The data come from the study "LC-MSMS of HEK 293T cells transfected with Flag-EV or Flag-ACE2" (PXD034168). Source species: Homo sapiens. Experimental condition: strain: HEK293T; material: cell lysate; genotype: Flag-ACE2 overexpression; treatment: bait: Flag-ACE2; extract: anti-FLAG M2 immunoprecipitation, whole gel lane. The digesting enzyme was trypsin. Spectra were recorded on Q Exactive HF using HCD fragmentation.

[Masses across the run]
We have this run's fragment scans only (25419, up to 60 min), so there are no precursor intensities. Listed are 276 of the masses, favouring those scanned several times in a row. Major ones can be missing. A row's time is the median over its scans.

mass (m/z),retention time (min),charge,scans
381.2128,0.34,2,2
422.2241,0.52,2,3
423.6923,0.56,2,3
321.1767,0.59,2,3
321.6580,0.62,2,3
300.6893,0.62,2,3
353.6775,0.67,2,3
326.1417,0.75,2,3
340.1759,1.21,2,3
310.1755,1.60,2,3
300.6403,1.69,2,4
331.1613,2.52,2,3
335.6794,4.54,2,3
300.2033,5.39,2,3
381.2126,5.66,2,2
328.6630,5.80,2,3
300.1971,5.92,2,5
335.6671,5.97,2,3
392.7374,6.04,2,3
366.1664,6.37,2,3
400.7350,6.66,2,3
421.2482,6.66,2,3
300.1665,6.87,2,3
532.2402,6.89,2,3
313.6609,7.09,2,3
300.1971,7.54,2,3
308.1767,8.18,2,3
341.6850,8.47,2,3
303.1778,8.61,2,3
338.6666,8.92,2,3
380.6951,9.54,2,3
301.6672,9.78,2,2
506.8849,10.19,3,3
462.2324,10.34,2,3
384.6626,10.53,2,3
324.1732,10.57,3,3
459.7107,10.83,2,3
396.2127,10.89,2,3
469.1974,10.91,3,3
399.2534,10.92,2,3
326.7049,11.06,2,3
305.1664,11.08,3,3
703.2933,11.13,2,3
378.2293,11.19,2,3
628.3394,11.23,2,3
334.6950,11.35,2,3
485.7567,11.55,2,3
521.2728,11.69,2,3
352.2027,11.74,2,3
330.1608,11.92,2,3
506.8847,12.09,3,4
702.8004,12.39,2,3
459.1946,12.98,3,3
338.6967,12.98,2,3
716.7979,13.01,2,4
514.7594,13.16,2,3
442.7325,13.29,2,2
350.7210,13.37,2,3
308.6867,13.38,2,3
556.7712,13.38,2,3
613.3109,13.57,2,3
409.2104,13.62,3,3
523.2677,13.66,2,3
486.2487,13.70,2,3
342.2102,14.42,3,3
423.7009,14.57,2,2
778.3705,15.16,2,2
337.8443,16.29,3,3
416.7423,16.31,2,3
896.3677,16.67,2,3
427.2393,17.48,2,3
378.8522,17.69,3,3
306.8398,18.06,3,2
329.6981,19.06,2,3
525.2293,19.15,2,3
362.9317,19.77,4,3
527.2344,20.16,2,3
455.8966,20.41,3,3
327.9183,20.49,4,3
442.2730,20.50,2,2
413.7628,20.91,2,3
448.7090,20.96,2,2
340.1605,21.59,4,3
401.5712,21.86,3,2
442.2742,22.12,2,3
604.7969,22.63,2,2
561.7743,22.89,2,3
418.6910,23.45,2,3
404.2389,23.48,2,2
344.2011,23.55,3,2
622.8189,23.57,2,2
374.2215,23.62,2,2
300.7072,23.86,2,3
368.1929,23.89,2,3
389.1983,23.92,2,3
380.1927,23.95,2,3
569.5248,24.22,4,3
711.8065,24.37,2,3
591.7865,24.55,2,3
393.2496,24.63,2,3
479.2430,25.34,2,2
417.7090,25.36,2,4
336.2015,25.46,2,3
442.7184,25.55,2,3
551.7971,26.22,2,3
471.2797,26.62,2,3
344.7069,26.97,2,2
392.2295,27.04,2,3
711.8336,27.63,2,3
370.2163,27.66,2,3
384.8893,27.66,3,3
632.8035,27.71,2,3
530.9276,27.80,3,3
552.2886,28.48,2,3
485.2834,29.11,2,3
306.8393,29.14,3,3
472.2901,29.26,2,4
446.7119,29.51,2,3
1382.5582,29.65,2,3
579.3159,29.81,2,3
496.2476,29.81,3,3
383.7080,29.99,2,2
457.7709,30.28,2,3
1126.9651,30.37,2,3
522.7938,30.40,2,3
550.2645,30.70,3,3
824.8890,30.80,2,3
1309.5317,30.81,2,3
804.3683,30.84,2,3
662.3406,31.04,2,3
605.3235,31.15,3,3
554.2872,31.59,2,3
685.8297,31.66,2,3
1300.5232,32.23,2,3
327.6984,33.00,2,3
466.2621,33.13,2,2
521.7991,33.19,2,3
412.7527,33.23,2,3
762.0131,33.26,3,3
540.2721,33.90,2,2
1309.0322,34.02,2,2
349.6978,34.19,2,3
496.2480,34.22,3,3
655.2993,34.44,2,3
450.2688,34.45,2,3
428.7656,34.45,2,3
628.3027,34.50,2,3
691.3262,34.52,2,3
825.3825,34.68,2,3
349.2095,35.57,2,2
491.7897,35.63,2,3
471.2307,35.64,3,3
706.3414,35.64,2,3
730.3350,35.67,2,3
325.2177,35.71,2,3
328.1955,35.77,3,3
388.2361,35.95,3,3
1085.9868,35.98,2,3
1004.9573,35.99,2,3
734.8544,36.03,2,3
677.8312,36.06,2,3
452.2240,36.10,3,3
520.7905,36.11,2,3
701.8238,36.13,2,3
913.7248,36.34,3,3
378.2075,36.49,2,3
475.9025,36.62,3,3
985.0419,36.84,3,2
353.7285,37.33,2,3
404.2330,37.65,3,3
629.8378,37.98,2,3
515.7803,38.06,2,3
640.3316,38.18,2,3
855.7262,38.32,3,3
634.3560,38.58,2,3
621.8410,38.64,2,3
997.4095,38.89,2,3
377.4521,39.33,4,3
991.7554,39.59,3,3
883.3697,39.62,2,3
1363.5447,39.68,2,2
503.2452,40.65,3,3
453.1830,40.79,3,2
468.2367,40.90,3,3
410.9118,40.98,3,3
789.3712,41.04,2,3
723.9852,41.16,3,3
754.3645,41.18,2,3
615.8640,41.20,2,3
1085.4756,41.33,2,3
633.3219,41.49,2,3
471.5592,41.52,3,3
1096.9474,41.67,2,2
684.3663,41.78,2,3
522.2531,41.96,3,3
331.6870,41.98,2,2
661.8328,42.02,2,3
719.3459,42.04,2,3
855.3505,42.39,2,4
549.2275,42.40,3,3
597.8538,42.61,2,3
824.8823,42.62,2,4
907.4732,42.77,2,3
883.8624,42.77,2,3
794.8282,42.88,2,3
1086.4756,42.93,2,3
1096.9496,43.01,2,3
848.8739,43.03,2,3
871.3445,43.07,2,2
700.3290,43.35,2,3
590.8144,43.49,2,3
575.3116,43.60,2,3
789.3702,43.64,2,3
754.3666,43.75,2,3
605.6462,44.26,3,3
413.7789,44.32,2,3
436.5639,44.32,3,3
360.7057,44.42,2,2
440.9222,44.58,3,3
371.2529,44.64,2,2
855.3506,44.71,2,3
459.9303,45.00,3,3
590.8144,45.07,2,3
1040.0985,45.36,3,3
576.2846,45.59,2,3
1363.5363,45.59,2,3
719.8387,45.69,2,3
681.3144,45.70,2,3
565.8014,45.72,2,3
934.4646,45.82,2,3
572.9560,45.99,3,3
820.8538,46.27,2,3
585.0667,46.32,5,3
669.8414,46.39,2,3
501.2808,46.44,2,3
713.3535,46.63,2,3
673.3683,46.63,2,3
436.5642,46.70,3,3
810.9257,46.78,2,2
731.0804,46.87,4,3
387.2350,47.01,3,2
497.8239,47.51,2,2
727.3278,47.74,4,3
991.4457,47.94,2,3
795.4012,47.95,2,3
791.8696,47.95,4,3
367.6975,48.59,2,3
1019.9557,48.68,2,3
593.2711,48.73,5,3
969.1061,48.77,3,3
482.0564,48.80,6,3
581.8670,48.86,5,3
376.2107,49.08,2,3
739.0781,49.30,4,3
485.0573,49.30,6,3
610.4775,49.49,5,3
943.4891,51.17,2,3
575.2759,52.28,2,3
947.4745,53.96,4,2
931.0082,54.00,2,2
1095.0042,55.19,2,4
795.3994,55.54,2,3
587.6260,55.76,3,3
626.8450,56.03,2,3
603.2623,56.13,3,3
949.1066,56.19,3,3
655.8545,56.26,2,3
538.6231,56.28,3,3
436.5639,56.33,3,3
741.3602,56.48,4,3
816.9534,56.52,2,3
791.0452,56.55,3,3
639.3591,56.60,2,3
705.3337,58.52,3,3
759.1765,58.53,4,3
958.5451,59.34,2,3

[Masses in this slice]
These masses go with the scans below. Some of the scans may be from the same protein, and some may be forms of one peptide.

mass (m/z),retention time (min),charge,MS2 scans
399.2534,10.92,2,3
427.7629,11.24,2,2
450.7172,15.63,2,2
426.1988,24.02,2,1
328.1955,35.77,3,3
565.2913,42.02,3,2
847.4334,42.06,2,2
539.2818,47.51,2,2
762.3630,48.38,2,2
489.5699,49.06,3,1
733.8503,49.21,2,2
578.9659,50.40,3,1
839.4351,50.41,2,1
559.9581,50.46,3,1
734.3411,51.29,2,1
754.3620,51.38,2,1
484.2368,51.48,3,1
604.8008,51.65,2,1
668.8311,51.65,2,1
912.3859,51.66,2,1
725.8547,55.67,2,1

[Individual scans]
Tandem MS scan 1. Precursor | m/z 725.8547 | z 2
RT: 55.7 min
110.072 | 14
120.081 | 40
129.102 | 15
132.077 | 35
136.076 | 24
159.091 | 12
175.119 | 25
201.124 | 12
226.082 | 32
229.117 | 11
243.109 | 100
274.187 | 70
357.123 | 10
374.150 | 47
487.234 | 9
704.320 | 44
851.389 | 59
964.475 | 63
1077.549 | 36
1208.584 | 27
Annotation: y1 (175.119); y2 (274.187); y6 (704.320); y7 (851.389); y8 (964.475); y9 (1077.549); y10 (1208.584); b2 (243.109); b3 (374.150); b4 (487.234); b2-NH3 (226.082); b3-NH3 (357.123); Imm-F (120.081)
Candidate: NQMILFGEEDVR (high, 99%)

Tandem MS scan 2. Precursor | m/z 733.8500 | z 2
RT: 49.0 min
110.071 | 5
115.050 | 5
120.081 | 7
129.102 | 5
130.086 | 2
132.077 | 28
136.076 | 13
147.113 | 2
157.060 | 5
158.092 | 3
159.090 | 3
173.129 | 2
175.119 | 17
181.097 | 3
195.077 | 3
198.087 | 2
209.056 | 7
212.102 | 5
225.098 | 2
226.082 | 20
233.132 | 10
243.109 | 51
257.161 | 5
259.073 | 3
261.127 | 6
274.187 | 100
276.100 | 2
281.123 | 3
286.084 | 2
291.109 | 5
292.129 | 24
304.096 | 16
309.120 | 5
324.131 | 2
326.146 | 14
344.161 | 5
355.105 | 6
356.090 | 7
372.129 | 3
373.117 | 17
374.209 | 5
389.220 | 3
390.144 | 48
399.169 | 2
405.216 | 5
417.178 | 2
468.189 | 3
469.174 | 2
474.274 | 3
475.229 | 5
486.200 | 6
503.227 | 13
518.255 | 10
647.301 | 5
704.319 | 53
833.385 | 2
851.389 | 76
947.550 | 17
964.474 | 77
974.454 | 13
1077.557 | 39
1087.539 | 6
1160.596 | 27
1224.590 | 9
Relative to scan 1, this peptide measures about 15.99 Da heavier. Recurring here: that scan's b2, y1, y2, y6, y7, y8 and y9. Shifted by that mass: that scan's b3 to 390.144, b4 to 503.227, y10 to 1224.590.
Annotation: y1 (175.119); y2 (274.187); y4 (518.255); y5 (647.301); y6 (704.319); y7 (851.389); y8 (964.474); y9 (1077.557); y10 (1224.590); b2 (243.109); b3 (390.144); b4 (503.227); y1-NH3 (158.092); y2-NH3 (257.161); y7-H2O (833.385); y10-CH4SO (1160.596); b2-H2O (225.098); b2-NH3 (226.082); b3-CH4SO (326.146); b3-H2O (372.129); b3-NH3 (373.117); b4-NH3 (486.200); internal-M[Oxidation]I-CO (233.132); internal-M[Oxidation]I (261.127); internal-QM[Oxidation] (276.100); internal-M[Oxidation]IL (374.209); Imm-F (120.081)
Candidate: NQM[Oxidation]ILFGEEDVR (high, 99%)

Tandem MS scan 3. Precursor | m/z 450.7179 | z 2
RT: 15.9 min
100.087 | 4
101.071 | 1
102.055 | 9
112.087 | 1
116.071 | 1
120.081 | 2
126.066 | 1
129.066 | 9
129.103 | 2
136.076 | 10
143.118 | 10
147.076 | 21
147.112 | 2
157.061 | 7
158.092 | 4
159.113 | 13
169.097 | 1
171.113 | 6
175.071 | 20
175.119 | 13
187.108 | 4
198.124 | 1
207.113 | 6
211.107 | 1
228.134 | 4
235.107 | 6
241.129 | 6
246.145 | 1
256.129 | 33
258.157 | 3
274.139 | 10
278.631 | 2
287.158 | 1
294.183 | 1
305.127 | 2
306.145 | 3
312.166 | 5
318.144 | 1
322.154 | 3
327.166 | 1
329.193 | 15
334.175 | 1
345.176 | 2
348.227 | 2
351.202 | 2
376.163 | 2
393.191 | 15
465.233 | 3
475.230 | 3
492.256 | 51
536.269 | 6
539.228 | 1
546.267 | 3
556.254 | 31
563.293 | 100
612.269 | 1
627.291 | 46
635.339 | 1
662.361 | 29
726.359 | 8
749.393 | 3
Annotation: y1 (175.119); y2 (322.154); y3 (393.191); y4 (556.254); y4++ (278.631); y5 (627.291); y6 (726.359); b2 (175.071); b3 (274.139); b4 (345.176); y1-NH3 (158.092); y2-CH4SO (258.157); y2-NH3 (305.127); y3-CH4SO (329.193); y3-NH3 (376.163); y4-CH4SO (492.256); y4-NH3 (539.228); y5-CH4SO (563.293); y6-CH4SO (662.361); y7-CH4SO (749.393); b2-H2O (157.061); b3-H2O (256.129); b4-H2O (327.166); a2 (147.076); a3 (246.145); internal-VA-CO (143.118); internal-SV-CO (159.113); internal-SV-H2O (169.097); internal-VA (171.113); internal-SV (187.108); internal-AY-CO (207.113); internal-AY (235.107); internal-AYA (306.145); internal-VAY (334.175); Imm-R-NH3 (112.087); Imm-Y (136.076)
Candidate: SSVAYAM[Oxidation]R (high, 99%)

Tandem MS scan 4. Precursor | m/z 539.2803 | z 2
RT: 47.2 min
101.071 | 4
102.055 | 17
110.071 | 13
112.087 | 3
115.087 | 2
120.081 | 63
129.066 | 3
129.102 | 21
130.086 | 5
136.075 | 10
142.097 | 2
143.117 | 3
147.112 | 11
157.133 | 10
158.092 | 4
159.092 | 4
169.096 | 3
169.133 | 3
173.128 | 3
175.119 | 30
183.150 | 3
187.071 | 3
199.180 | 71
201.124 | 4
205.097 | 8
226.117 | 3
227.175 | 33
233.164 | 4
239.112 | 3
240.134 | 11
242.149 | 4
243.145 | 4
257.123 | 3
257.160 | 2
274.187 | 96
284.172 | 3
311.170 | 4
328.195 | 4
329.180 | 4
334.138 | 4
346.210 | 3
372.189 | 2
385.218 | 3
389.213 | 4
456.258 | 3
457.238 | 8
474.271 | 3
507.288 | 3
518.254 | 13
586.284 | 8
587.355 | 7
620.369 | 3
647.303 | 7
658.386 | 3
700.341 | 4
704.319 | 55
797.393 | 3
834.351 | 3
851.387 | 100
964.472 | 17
Compared with scan 1, this peptide measures about 373.15 Da lighter. The peaks in common include scan 1's y1, y2, y6, y7 and y8.
Annotation: y1 (175.119); y2 (274.187); y3 (389.213); y4 (518.254); y5 (647.303); y6 (704.319); y7 (851.387); y8 (964.472); b2 (227.175); y1-NH3 (158.092); y2-NH3 (257.160); y3-NH3 (372.189); a2 (199.180); internal-GE (187.071); internal-FG (205.097); internal-FGE (334.138); Imm-E (102.055); Imm-R-NH3 (112.087); Imm-F (120.081)
Candidate: ILFGEEDVR (high, 99%)

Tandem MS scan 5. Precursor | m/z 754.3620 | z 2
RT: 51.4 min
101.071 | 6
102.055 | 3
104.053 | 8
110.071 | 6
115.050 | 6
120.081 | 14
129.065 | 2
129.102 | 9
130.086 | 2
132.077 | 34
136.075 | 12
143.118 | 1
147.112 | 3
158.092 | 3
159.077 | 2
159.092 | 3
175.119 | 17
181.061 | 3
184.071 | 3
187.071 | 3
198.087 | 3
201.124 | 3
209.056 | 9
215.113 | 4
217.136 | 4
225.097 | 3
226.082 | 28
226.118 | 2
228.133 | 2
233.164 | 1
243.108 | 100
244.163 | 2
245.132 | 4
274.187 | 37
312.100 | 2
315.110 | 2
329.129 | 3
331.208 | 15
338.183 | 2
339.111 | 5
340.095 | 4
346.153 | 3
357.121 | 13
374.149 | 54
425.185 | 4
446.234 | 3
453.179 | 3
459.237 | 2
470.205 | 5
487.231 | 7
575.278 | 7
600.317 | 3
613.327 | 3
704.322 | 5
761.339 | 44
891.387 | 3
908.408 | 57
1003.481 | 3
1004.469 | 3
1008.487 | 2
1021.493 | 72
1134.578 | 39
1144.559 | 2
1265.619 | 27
Relative to scan 1, the neutral mass is about 57.01 Da heavier. The peaks in common include that scan's b2, b3, b4, y1 and y2. Shifted by that mass: that scan's y6 to 761.339, y7 to 908.408, y8 to 1021.493, y9 to 1134.578, y10 to 1265.619.
Annotation: y1 (175.119); y2 (274.187); y3 (446.234); y4 (575.278); y5 (704.322); y6 (761.339); y7 (908.408); y8 (1021.493); y9 (1134.578); y10 (1265.619); b2 (243.108); b3 (374.149); b4 (487.231); b5 (600.317); y1-NH3 (158.092); y7-NH3 (891.387); y8-H2O (1003.481); y8-NH3 (1004.469); b2-H2O (225.097); b2-NH3 (226.082); b3-NH3 (357.121); b4-NH3 (470.205); a2 (215.113); a3 (346.153); a4 (459.237); internal-GE-CO (159.077); internal-GE (187.071); internal-MI-CO (217.136); internal-MI (245.132); Imm-Q (101.071); Imm-E (102.055); Imm-M (104.053); Imm-F (120.081)
Candidate: NQMILFGEED[Carbamidomethyl]VR (medium, 70%)

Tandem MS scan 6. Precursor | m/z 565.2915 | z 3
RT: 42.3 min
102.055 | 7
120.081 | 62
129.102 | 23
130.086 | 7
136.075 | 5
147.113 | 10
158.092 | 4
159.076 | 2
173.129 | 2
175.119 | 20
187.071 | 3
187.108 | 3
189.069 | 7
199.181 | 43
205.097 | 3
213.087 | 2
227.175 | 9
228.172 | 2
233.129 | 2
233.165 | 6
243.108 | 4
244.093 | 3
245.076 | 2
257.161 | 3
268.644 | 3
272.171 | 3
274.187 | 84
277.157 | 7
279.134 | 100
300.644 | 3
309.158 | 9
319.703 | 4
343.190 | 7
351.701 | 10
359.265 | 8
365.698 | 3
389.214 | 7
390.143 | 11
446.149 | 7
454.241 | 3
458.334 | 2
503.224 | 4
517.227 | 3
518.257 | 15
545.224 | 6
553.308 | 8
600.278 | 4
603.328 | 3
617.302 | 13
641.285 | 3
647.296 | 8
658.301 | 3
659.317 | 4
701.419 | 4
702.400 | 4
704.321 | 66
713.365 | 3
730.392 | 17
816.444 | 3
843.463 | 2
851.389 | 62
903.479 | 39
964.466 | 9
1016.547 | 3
Against scan 2, the neutral mass is about 227.17 Da heavier. Shared peaks include that scan's y1, y2, y4, y5, y6, y7 and y8. Moved by the same mass: scan 2's b3 to 617.302 (b5 here), b4 to 730.392 (b6 here).
Annotation: y1 (175.119); y2 (274.187); y3 (389.214); y4 (518.257); y5 (647.296); y6 (704.321); y7 (851.389); y8 (964.466); b2 (228.172); b5 (617.302); b5++ (309.158); b6 (730.392); b6++ (365.698); y1-NH3 (158.092); y2-NH3 (257.161); b5-CH4SO (553.308); b5-NH3 (600.278); b5-NH3++ (300.644); b6-NH3 (713.365); a6 (702.400); internal-GE-CO (159.076); internal-GE (187.071); internal-IL-CO (199.181); internal-FG (205.097); internal-IL (227.175); internal-NQ (243.108); internal-ED (245.076); internal-NQM[Oxidation] (390.143); internal-NQM[Oxidation]I (503.224); Imm-E (102.055); Imm-F (120.081)
Candidate: VKNQM[Oxidation]ILFGEEDVR (high, 99%)

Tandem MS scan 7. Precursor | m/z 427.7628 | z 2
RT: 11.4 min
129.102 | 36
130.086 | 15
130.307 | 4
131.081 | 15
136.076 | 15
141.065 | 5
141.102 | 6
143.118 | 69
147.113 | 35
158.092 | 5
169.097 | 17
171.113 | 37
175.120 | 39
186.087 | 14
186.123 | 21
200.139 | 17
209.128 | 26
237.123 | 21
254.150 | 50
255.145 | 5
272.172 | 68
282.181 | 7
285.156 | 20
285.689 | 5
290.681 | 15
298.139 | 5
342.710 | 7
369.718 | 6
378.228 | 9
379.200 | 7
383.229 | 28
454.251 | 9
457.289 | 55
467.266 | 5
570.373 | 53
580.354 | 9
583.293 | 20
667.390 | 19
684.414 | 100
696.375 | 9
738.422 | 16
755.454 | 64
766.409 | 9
Annotation: y1 (175.120); y2 (272.172); y3 (457.289); y4 (570.373); y4++ (285.689); y5 (684.414); y5++ (342.710); y6 (755.454); y6++ (378.228); b2 (171.113); b3 (285.156); y1-NH3 (158.092); y2-NH3 (255.145); y5-NH3 (667.390); y6-NH3 (738.422); y6-NH3++ (369.718); a2 (143.118); internal-AN (186.087)
Candidate: VANLK[Carbamidomethyl]PR (fairly high, 90%)

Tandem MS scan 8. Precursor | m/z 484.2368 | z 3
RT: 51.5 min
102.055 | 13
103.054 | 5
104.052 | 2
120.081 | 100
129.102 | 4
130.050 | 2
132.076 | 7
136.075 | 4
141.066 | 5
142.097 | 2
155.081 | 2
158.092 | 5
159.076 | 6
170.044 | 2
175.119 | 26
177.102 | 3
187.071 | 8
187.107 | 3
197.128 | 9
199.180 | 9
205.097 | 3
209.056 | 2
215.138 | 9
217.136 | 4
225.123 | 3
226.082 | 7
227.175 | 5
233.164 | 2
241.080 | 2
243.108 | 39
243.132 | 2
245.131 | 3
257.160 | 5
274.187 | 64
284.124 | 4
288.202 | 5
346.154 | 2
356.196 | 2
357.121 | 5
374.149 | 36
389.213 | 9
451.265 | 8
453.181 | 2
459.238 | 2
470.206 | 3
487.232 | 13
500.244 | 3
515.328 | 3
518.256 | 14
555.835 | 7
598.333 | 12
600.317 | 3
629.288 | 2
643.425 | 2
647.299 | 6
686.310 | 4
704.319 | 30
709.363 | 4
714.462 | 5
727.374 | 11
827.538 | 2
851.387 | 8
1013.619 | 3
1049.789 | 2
Same neutral mass as scan 1, in a different charge state, but 4 min earlier. Shared peaks include that scan's b2, b3, b4, y1, y2, y6 and y7.
Annotation: y1 (175.119); y2 (274.187); y3 (389.213); y4 (518.256); y5 (647.299); y6 (704.319); y7 (851.387); b2 (243.108); b3 (374.149); b4 (487.232); b5 (600.317); y1-NH3 (158.092); y2-NH3 (257.160); y4-H2O (500.244); y5-H2O (629.288); y6-H2O (686.310); b2-NH3 (226.082); b3-NH3 (357.121); b4-NH3 (470.206); a3 (346.154); a4 (459.238); internal-GE-CO (159.076); internal-FG-CO (177.102); internal-GE (187.071); internal-IL-CO (199.180); internal-FG (205.097); internal-MI-CO (217.136); internal-IL (227.175); internal-MI (245.131); Imm-E (102.055); Imm-M (104.052); Imm-F (120.081)
Candidate: NQMILFGEEDVR (high, 99%)

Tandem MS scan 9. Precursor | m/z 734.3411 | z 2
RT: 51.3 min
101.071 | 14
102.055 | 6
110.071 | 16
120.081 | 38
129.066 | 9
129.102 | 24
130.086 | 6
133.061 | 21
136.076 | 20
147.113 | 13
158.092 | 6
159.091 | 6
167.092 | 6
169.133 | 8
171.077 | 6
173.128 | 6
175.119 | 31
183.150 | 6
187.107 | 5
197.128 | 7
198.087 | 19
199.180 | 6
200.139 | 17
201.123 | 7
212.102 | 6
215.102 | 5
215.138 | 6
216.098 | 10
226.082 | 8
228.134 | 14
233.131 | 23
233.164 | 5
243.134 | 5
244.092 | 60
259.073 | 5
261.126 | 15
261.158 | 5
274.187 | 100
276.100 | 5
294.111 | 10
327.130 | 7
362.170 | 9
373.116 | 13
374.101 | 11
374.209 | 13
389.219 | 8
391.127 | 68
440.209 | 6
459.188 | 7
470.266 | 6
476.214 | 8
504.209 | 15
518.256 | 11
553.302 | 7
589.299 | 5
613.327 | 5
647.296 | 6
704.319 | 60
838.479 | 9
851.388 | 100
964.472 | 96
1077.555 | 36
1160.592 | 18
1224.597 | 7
Against scan 2, this peptide measures about 0.98 Da heavier. Recurring here: that scan's y2, y4, y5, y6, y7, y8, y9 and y10. Shifted by that mass: scan 2's b2 to 244.092, b3 to 391.127, b4 to 504.209.
Annotation: y1 (175.119); y2 (274.187); y4 (518.256); y5 (647.296); y6 (704.319); y7 (851.388); y8 (964.472); y9 (1077.555); y10 (1224.597); b2 (244.092); b3 (391.127); b4 (504.209); y1-NH3 (158.092); y10-CH4SO (1160.592); b2-H2O (226.082); b3-CH4SO (327.130); b3-H2O (373.116); b3-NH3 (374.101); a2 (216.098); a4 (476.214); internal-DV-CO (187.107); internal-DV (215.102); internal-M[Oxidation]I-CO (233.131); internal-LF-CO (233.164); internal-M[Oxidation]I (261.126); internal-LF (261.158); internal-QM[Oxidation] (276.100); internal-M[Oxidation]IL (374.209); Imm-Q (101.071); Imm-E (102.055); Imm-F (120.081)
Candidate: N[Deamidated]QM[Oxidation]ILFGEEDVR (fairly high, 85%); alternatively NQ[Deamidated]M[Oxidation]ILFGEEDVR (very low, 15%)
Localization is not certain.

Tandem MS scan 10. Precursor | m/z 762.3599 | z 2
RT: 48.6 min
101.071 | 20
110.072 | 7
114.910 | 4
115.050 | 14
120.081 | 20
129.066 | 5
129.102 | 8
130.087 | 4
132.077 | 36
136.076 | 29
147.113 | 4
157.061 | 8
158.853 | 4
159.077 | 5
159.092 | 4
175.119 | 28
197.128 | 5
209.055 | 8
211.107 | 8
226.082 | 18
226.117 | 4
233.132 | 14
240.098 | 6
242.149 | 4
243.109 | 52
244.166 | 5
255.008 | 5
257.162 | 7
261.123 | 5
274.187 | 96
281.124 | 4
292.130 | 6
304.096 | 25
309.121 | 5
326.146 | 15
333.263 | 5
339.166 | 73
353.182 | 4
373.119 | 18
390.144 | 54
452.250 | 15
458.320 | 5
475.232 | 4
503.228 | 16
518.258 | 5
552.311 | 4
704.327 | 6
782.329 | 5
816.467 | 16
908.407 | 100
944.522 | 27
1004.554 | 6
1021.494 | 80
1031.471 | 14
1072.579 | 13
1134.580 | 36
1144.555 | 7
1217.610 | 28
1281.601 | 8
Relative to scan 2, this peptide measures about 57.02 Da heavier. Shared peaks include that scan's b2, b3, b4, y1, y2 and y4. Moved by the same mass: that scan's y5 to 704.327, y7 to 908.407, y8 to 1021.494, y9 to 1134.580, y10 to 1281.601.
Annotation: y1 (175.119); y2 (274.187); y4 (518.258); y5 (704.327); y7 (908.407); y8 (1021.494); y9 (1134.580); y10 (1281.601); b2 (243.109); b3 (390.144); b4 (503.228); y2-NH3 (257.162); y10-CH4SO (1217.610); b2-NH3 (226.082); b3-CH4SO (326.146); b3-NH3 (373.119); b5-CH4SO (552.311); a4 (475.232); Imm-Q (101.071); Imm-F (120.081)
Candidate: NQM[Oxidation]ILFGE[Carbamidomethyl]EDVR (medium, 65%)

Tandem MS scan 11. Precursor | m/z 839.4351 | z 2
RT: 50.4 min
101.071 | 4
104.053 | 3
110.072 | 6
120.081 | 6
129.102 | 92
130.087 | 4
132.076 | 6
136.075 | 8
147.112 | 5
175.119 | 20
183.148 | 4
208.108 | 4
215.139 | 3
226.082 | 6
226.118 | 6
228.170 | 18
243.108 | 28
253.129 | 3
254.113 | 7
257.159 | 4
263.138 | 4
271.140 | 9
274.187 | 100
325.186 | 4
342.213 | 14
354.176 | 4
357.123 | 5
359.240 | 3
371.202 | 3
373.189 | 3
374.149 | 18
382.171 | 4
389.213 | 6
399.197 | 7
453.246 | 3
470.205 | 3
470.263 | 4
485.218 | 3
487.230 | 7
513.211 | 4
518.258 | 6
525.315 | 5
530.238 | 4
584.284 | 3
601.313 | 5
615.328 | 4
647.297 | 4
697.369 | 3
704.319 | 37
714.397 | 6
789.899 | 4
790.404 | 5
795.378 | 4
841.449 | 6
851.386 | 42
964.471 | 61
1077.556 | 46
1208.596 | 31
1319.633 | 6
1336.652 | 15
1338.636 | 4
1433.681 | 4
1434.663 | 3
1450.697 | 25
Relative to scan 6, the neutral mass is about 16.00 Da lighter. The peaks in common include that scan's y1, y2, y3, y4, y5, y6, y7 and y8. Shifted by that mass: that scan's b5 to 601.313, b6 to 714.397.
Annotation: y1 (175.119); y2 (274.187); y3 (389.213); y4 (518.258); y5 (647.297); y6 (704.319); y7 (851.386); y8 (964.471); y9 (1077.556); y10 (1208.596); y11 (1336.652); y12 (1450.697); y13++ (789.899); b2 (228.170); b3 (342.213); b5 (601.313); b6 (714.397); y2-NH3 (257.159); y3-H2O (371.202); y11-NH3 (1319.633); y12-NH3 (1433.681); b3-NH3 (325.186); b4-NH3 (453.246); b5-NH3 (584.284); b6-NH3 (697.369); internal-NQ (243.108); internal-QMI (373.189); internal-NQM (374.149); internal-NQMI (487.230); Imm-Q (101.071); Imm-M (104.053); Imm-F (120.081); y13++ iso1 (790.404)
Candidate: VKNQMILFGEEDVR (high, 99%)

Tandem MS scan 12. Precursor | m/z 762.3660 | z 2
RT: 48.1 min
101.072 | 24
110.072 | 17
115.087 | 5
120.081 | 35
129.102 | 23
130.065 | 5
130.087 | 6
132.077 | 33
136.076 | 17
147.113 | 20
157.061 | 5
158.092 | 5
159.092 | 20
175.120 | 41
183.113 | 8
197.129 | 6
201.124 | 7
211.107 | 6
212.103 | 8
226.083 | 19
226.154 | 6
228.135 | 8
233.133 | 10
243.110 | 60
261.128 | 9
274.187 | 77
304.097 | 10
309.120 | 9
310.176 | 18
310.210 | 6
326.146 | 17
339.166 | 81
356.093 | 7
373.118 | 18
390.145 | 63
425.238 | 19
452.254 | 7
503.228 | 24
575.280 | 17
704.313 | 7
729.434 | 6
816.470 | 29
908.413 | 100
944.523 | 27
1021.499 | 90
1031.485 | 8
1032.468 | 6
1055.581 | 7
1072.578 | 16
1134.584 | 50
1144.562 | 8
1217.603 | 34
Annotation: y1 (175.120); y2 (274.187); y4 (575.280); y7 (908.413); y8 (1021.499); y9 (1134.584); b2 (243.110); b3 (390.145); b4 (503.228); y1-NH3 (158.092); b2-NH3 (226.083); b3-CH4SO (326.146); b3-NH3 (373.118); internal-M[Oxidation]I-CO (233.133); internal-M[Oxidation]I (261.128); Imm-Q (101.072); Imm-F (120.081)
Candidate: NQM[Oxidation]ILFGEE[Carbamidomethyl]DVR (very low, 25%); alternatively NQM[Oxidation]ILFGEED[Carbamidomethyl]VR (very low, 15%)
Localization is not certain.

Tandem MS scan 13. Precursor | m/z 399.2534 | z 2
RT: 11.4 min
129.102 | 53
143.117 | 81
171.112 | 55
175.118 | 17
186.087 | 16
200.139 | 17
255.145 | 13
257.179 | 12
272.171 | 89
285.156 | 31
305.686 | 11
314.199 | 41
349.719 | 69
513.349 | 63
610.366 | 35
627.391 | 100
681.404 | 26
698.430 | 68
Against scan 7, the neutral mass is about 57.02 Da lighter. Recurring here: scan 7's b2, b3, y1 and y2. Shifted by that mass, divided by the ion's charge: scan 7's y4 to 513.349, y4++ to 257.179, y5 to 627.391, y5++ to 314.199, y6 to 698.430.
Annotation: y1 (175.118); y2 (272.171); y4 (513.349); y4++ (257.179); y5 (627.391); y5++ (314.199); y6 (698.430); y6++ (349.719); b2 (171.112); b3 (285.156); y2-NH3 (255.145); y5-NH3 (610.366); y5-NH3++ (305.686); y6-NH3 (681.404); a2 (143.117); internal-AN (186.087)
Candidate: VANLKPR (high, 98%)

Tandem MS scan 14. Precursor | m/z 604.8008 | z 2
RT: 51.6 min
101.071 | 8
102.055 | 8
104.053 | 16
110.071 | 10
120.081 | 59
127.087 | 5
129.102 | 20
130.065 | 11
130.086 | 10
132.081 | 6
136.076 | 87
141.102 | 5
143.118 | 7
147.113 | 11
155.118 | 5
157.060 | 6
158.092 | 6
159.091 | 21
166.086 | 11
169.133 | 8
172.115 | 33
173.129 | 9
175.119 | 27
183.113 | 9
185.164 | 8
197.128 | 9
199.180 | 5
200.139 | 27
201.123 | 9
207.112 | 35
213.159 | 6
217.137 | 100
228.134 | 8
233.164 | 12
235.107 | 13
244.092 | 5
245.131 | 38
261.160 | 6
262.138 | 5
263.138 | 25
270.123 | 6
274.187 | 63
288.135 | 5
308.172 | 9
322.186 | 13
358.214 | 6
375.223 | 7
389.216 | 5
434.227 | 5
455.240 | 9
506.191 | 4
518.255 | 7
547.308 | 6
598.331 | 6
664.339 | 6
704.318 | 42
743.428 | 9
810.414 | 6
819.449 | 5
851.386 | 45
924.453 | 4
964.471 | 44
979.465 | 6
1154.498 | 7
Against scan 4, this peptide measures about 131.04 Da heavier. The peaks in common include that scan's y1, y2, y3, y4, y6, y7 and y8. Moved by the same mass: scan 4's b2 to 358.214 (b3 here).
Annotation: y1 (175.119); y2 (274.187); y3 (389.216); y4 (518.255); y6 (704.318); y7 (851.386); y8 (964.471); b2 (245.131); b3 (358.214); y1-NH3 (158.092); a2 (217.137); internal-LF-CO (233.164); internal-LF (261.160); Imm-E (102.055); Imm-M (104.053); Imm-F (120.081)
Candidate: MILFGEEDVR (high, 99%)

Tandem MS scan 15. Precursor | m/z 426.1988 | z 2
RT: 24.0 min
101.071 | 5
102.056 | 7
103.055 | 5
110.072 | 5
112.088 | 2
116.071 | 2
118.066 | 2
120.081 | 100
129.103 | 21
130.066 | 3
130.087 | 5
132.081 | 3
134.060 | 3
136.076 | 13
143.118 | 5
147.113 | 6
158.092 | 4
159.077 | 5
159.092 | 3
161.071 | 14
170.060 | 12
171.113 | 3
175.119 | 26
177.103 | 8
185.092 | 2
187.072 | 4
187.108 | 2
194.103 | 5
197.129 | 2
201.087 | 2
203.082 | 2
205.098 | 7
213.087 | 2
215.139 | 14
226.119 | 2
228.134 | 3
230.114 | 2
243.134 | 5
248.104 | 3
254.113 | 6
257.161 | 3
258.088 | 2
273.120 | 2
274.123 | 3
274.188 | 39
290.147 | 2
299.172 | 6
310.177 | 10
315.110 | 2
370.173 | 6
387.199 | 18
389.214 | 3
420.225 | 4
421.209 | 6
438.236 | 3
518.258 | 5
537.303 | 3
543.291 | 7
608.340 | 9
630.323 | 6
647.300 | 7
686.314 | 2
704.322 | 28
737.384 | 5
Against scan 4, this peptide measures about 226.16 Da lighter. Recurring here: that scan's y1, y2, y3, y4, y5 and y6.
Annotation: y1 (175.119); y2 (274.188); y3 (389.214); y4 (518.258); y5 (647.300); y6 (704.322); b2 (205.098); y1-NH3 (158.092); y2-NH3 (257.161); y6-H2O (686.314); a2 (177.103); internal-GE-CO (159.077); internal-GE (187.072); Imm-E (102.056); Imm-R-NH3 (112.088); Imm-F (120.081)
Candidate: FGEEDVR (high, 99%)

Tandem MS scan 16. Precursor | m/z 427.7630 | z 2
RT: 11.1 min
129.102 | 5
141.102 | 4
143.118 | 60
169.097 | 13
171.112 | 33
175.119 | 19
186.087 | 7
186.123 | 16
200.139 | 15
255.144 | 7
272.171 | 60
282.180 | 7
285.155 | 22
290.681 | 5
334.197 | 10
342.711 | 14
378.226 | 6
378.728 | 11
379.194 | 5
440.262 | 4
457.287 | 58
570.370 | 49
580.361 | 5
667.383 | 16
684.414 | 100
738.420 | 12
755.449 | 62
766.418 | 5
Same precursor as scan 7 and at about the same time. The peaks in common include scan 7's y1, y2, y3, y4, y5, y5++, y6 and y6++.
Annotation: y1 (175.119); y2 (272.171); y3 (457.287); y4 (570.370); y5 (684.414); y5++ (342.711); y6 (755.449); y6++ (378.226); b2 (171.112); b3 (285.155); y2-NH3 (255.144); y3-NH3 (440.262); y5-NH3 (667.383); y5-NH3++ (334.197); y6-NH3 (738.420); a2 (143.118); internal-AN (186.087)
Candidate: VANLK[Carbamidomethyl]PR (fairly high, 90%)

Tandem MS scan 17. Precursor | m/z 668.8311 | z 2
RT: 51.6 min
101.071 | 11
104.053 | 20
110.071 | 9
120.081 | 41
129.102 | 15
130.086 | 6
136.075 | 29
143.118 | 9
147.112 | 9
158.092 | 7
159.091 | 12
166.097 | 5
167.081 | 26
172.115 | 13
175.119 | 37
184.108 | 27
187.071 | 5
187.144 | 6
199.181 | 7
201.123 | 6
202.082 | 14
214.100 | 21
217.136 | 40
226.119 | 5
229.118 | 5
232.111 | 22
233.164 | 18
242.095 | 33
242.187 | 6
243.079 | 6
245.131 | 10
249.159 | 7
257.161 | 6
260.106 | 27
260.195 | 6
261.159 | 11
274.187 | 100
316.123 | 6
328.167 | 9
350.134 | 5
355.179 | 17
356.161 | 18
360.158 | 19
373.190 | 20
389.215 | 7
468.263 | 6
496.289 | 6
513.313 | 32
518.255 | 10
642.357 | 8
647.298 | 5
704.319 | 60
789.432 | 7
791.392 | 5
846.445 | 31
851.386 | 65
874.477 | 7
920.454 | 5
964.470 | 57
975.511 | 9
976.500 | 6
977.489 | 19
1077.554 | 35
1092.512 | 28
Compared with scan 8, the neutral mass is about 114.04 Da lighter. Recurring here: that scan's y1, y2, y3, y4, y5, y6 and y7. Moved by the same mass: scan 8's b3 to 260.106 (b2 here), b4 to 373.190 (b3 here).
Annotation: y1 (175.119); y2 (274.187); y3 (389.215); y4 (518.255); y5 (647.298); y6 (704.319); y7 (851.386); y8 (964.470); y9 (1077.554); b2 (260.106); b3 (373.190); y1-NH3 (158.092); y2-NH3 (257.161); b2-H2O (242.095); b2-NH3 (243.079); b3-H2O (355.179); b3-NH3 (356.161); b4-H2O (468.263); a1 (101.071); a2 (232.111); internal-GE (187.071); internal-MI-CO (217.136); internal-LF-CO (233.164); internal-MI (245.131); internal-LF (261.159); Imm-M (104.053); Imm-F (120.081)
Candidate: QMILFGEEDVR (high, 99%)

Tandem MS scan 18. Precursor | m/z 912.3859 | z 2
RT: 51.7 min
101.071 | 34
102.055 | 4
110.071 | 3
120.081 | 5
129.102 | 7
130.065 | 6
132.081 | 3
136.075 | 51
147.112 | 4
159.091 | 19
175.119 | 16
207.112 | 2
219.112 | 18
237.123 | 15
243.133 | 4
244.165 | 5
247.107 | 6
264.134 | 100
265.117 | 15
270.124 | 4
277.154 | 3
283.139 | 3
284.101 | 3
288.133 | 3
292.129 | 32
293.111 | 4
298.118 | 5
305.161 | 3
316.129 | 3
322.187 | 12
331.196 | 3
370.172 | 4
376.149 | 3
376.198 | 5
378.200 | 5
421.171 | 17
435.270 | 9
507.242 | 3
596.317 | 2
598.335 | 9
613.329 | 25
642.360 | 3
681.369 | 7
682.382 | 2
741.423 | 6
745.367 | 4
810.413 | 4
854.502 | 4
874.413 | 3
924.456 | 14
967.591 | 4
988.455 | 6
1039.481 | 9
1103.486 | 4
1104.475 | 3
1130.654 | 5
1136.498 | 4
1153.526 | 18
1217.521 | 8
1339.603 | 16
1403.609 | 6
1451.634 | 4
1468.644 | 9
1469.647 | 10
Annotation: y1 (175.119); y2 (322.187); y3 (435.270); y4 (598.335); y5 (745.367); y6 (874.413); y7 (988.455); y8 (1103.486); y9 (1217.521); y10 (1403.609); b2 (292.129); b3 (421.171); y2-NH3 (305.161); y5-CH4SO (681.369); y6-CH4SO (810.413); y7-CH4SO (924.456); y8-CH4SO (1039.481); y9-CH4SO (1153.526); y10-CH4SO (1339.603); y11-CH4SO (1468.644); a1 (101.071); a2 (264.134); internal-YE-CO (265.117); internal-YL (277.154); internal-EW-CO (288.133); internal-YE (293.111); internal-EW-H2O (298.118); internal-EW (316.129); Imm-E (102.055); Imm-F (120.081); Imm-Y (136.075); Imm-W (159.091); y11-CH4SO iso1 (1469.647)
Candidate: [Carbamidomethyl]-AYEWNDNEM[Oxidation]YLFR (medium, 70%)

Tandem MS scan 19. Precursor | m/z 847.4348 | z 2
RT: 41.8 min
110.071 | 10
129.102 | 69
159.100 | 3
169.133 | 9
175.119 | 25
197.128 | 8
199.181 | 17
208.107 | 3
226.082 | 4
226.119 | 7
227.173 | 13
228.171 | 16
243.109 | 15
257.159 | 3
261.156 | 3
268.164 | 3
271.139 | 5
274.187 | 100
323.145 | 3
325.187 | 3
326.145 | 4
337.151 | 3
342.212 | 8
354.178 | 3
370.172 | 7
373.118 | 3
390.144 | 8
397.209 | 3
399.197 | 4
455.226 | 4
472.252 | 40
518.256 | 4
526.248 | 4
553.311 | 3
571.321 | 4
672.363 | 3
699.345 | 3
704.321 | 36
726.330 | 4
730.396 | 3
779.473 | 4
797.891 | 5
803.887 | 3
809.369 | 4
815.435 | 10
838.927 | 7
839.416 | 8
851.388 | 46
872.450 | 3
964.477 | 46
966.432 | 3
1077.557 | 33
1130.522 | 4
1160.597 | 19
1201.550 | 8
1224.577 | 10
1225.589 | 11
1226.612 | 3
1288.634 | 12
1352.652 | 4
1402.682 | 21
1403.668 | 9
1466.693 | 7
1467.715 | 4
Same neutral mass as scan 6, in a different charge state and at about the same time. The peaks in common include scan 6's b2, b6, y1, y2, y4, y6, y7 and y8.
Annotation: y1 (175.119); y2 (274.187); y4 (518.256); y6 (704.321); y7 (851.388); y8 (964.477); y9 (1077.557); y11 (1352.652); y12 (1466.693); y13++ (797.891); b2 (228.171); b3 (342.212); b6 (730.396); y2-NH3 (257.159); y10-CH4SO (1160.597); b3-NH3 (325.187); b5-CH4SO (553.311); b7-CH4SO (779.473); b11-NH3 (1288.634); parent-CH4SO++ (815.435); parent-NH3++ (838.927); internal-IL-CO (199.181); internal-IL (227.173); internal-NQ (243.109); internal-NQM[Oxidation] (390.144)
Candidate: VKNQM[Oxidation]ILFGEEDVR (high, 99%)

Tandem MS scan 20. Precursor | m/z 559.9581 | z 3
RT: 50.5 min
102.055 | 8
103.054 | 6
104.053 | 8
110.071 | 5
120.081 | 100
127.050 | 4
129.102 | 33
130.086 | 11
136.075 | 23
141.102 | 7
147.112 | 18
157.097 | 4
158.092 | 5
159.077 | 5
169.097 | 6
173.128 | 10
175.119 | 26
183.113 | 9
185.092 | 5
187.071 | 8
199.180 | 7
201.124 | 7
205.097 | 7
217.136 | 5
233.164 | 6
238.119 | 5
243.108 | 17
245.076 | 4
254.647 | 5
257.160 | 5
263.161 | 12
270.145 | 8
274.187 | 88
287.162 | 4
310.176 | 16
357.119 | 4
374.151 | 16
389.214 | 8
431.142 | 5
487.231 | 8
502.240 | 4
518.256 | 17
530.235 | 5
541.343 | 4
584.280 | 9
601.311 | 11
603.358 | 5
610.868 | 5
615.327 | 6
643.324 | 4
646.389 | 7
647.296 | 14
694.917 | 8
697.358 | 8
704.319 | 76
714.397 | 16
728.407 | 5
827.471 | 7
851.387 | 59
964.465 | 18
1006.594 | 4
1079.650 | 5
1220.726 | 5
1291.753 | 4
Same neutral mass as scan 11, at another charge and at about the same time. Recurring here: scan 11's y1, y2, y3, y4, y5, y6, y7 and y8.
Annotation: y1 (175.119); y2 (274.187); y3 (389.214); y4 (518.256); y5 (647.296); y6 (704.319); y7 (851.387); y8 (964.465); b5 (601.311); b6 (714.397); b7 (827.471); y1-NH3 (158.092); y2-NH3 (257.160); b5-NH3 (584.280); internal-GE-CO (159.077); internal-GE (187.071); internal-FG (205.097); internal-NQ (243.108); internal-ED (245.076); internal-NQM (374.151); internal-GEED (431.142); internal-NQMI (487.231); internal-KNQM (502.240); Imm-E (102.055); Imm-M (104.053); Imm-F (120.081)
Candidate: VKNQMILFGEEDVR (high, 98%)

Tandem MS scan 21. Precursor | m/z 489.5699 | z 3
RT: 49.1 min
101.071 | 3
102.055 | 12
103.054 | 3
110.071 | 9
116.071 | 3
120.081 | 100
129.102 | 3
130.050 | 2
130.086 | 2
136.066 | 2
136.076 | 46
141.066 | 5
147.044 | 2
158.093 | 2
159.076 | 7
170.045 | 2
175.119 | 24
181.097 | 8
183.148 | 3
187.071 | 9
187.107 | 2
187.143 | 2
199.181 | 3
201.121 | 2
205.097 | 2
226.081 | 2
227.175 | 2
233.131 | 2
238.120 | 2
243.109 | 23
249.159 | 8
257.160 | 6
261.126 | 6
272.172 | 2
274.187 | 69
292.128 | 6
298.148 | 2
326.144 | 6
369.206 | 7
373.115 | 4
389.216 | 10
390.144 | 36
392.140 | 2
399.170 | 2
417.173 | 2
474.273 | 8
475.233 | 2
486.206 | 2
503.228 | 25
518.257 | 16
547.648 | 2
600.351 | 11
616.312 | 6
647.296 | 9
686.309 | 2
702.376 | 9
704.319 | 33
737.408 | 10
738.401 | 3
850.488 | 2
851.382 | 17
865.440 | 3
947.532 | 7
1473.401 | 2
Same neutral mass as scan 2, in a different charge state and at about the same time. Shared peaks include scan 2's b3, b4, y1, y2, y4, y5, y6 and y7.
Annotation: y1 (175.119); y2 (274.187); y3 (389.216); y4 (518.257); y5 (647.296); y6 (704.319); y7 (851.382); b2 (243.109); b3 (390.144); b4 (503.228); b5 (616.312); y1-NH3 (158.093); y2-NH3 (257.160); y6-H2O (686.309); b2-NH3 (226.081); b3-CH4SO (326.144); b3-NH3 (373.115); b4-NH3 (486.206); a4 (475.233); internal-GE-CO (159.076); internal-GE (187.071); internal-IL-CO (199.181); internal-FG (205.097); internal-IL (227.175); internal-M[Oxidation]I-CO (233.131); internal-M[Oxidation]I (261.126); Imm-Q (101.071); Imm-E (102.055); Imm-F (120.081)
Candidate: NQM[Oxidation]ILFGEEDVR (high, 99%)

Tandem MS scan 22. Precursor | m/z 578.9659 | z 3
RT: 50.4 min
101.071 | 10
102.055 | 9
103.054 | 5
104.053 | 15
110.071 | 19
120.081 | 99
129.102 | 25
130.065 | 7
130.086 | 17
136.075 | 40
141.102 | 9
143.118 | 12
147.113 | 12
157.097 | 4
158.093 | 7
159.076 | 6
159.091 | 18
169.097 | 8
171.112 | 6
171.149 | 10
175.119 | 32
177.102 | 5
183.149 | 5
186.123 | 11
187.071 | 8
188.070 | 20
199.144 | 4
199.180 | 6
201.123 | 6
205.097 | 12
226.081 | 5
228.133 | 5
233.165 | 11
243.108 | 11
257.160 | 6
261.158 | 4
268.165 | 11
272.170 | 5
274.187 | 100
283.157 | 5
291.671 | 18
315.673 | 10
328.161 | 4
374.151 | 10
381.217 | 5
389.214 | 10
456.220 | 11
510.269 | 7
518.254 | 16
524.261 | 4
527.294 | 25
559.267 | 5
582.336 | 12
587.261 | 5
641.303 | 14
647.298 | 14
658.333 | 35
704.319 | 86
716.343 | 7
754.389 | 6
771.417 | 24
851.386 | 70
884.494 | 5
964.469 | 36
Against scan 11, this peptide measures about 57.02 Da heavier. Recurring here: that scan's y1, y2, y3, y4, y5, y6, y7 and y8. Shifted by that mass: scan 11's b5 to 658.333, b6 to 771.417.
Annotation: y1 (175.119); y2 (274.187); y3 (389.214); y4 (518.254); y5 (647.298); y6 (704.319); y7 (851.386); y8 (964.469); b1 (157.097); b4 (527.294); b5 (658.333); b6 (771.417); b7 (884.494); y1-NH3 (158.093); y2-NH3 (257.160); b2-NH3 (268.165); b4-NH3 (510.269); b5-NH3 (641.303); b6-NH3 (754.389); a1 (129.102); internal-GE-CO (159.076); internal-FG-CO (177.102); internal-GE (187.071); internal-FG (205.097); internal-LF-CO (233.165); internal-NQ (243.108); internal-LF (261.158); internal-NQM (374.151); Imm-Q (101.071); Imm-E (102.055); Imm-M (104.053); Imm-F (120.081)
Candidate: [Carbamidomethyl]-VKNQMILFGEEDVR (fairly high, 85%)

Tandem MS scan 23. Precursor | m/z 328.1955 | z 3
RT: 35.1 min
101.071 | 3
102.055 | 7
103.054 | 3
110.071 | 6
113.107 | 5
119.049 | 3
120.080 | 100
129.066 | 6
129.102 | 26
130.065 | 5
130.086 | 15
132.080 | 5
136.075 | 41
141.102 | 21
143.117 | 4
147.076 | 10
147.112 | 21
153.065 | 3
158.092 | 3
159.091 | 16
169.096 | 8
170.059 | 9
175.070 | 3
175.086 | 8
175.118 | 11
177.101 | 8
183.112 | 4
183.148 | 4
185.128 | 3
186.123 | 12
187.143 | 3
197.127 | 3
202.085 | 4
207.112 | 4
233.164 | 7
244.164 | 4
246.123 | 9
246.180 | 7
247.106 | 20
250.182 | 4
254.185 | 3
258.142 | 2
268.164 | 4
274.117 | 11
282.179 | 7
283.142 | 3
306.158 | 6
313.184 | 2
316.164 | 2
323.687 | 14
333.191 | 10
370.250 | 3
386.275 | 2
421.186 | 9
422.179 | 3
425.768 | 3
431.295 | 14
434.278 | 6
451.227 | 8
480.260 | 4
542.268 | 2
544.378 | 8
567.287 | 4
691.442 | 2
Annotation: y1 (147.112); y2 (246.180); y3 (431.295); y4 (544.378); y5 (691.442); y1-H2O (129.102); y1-NH3 (130.086); b2-H2O (274.117); b3-H2O (421.186); a1 (101.071); Imm-F (120.080); Imm-Y (136.075)
Candidate: QYFLK[Carbamidomethyl]VK (fairly high, 90%)

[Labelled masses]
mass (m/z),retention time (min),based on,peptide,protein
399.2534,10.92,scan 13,VANLKPR,ACE2
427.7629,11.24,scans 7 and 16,VANLK[Carbamidomethyl]PR,ACE2
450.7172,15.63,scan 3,SSVAYAM[Oxidation]R,ACE2
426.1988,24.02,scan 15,FGEEDVR,ACE2 (or a close relative)
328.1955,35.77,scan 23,QYFLK[Carbamidomethyl]VK,ACE2
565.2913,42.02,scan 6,VKNQM[Oxidation]ILFGEEDVR,ACE2
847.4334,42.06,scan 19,VKNQM[Oxidation]ILFGEEDVR,ACE2
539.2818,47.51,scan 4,ILFGEEDVR,ACE2
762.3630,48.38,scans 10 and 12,NQM[Oxidation]ILFGE[Carbamidomethyl]EDVR (uncertain),"ACE2, if the peptide is right"
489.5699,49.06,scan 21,NQM[Oxidation]ILFGEEDVR,ACE2
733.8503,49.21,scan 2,NQM[Oxidation]ILFGEEDVR,ACE2
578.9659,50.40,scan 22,[Carbamidomethyl]-VKNQMILFGEEDVR,ACE2
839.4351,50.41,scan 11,VKNQMILFGEEDVR,ACE2
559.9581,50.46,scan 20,VKNQMILFGEEDVR,ACE2
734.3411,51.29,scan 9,N[Deamidated]QM[Oxidation]ILFGEEDVR (site uncertain),ACE2
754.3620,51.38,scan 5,NQMILFGEED[Carbamidomethyl]VR (uncertain),"ACE2, if the peptide is right"
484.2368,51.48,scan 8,NQMILFGEEDVR,ACE2
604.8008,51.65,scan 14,MILFGEEDVR,ACE2
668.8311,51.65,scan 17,QMILFGEEDVR,ACE2
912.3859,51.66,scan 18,[Carbamidomethyl]-AYEWNDNEM[Oxidation]YLFR (uncertain),"ACE2, if the peptide is right"
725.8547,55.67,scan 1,NQMILFGEEDVR,ACE2

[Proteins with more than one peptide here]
- Scans 1, 2, 3, 4, 6, 7, 8, 9, 11, 13, 14, 15, 16, 17, 19, 20, 21, 22 and 23: 9 peptides of Angiotensin-converting enzyme 2 (ACE2, Q9BYF1). These scans cover residues 645-678 of its 805 residues. 1 of the peptides could also come from a close relative. Scans 5, 10, 12 and 18 may belong here too.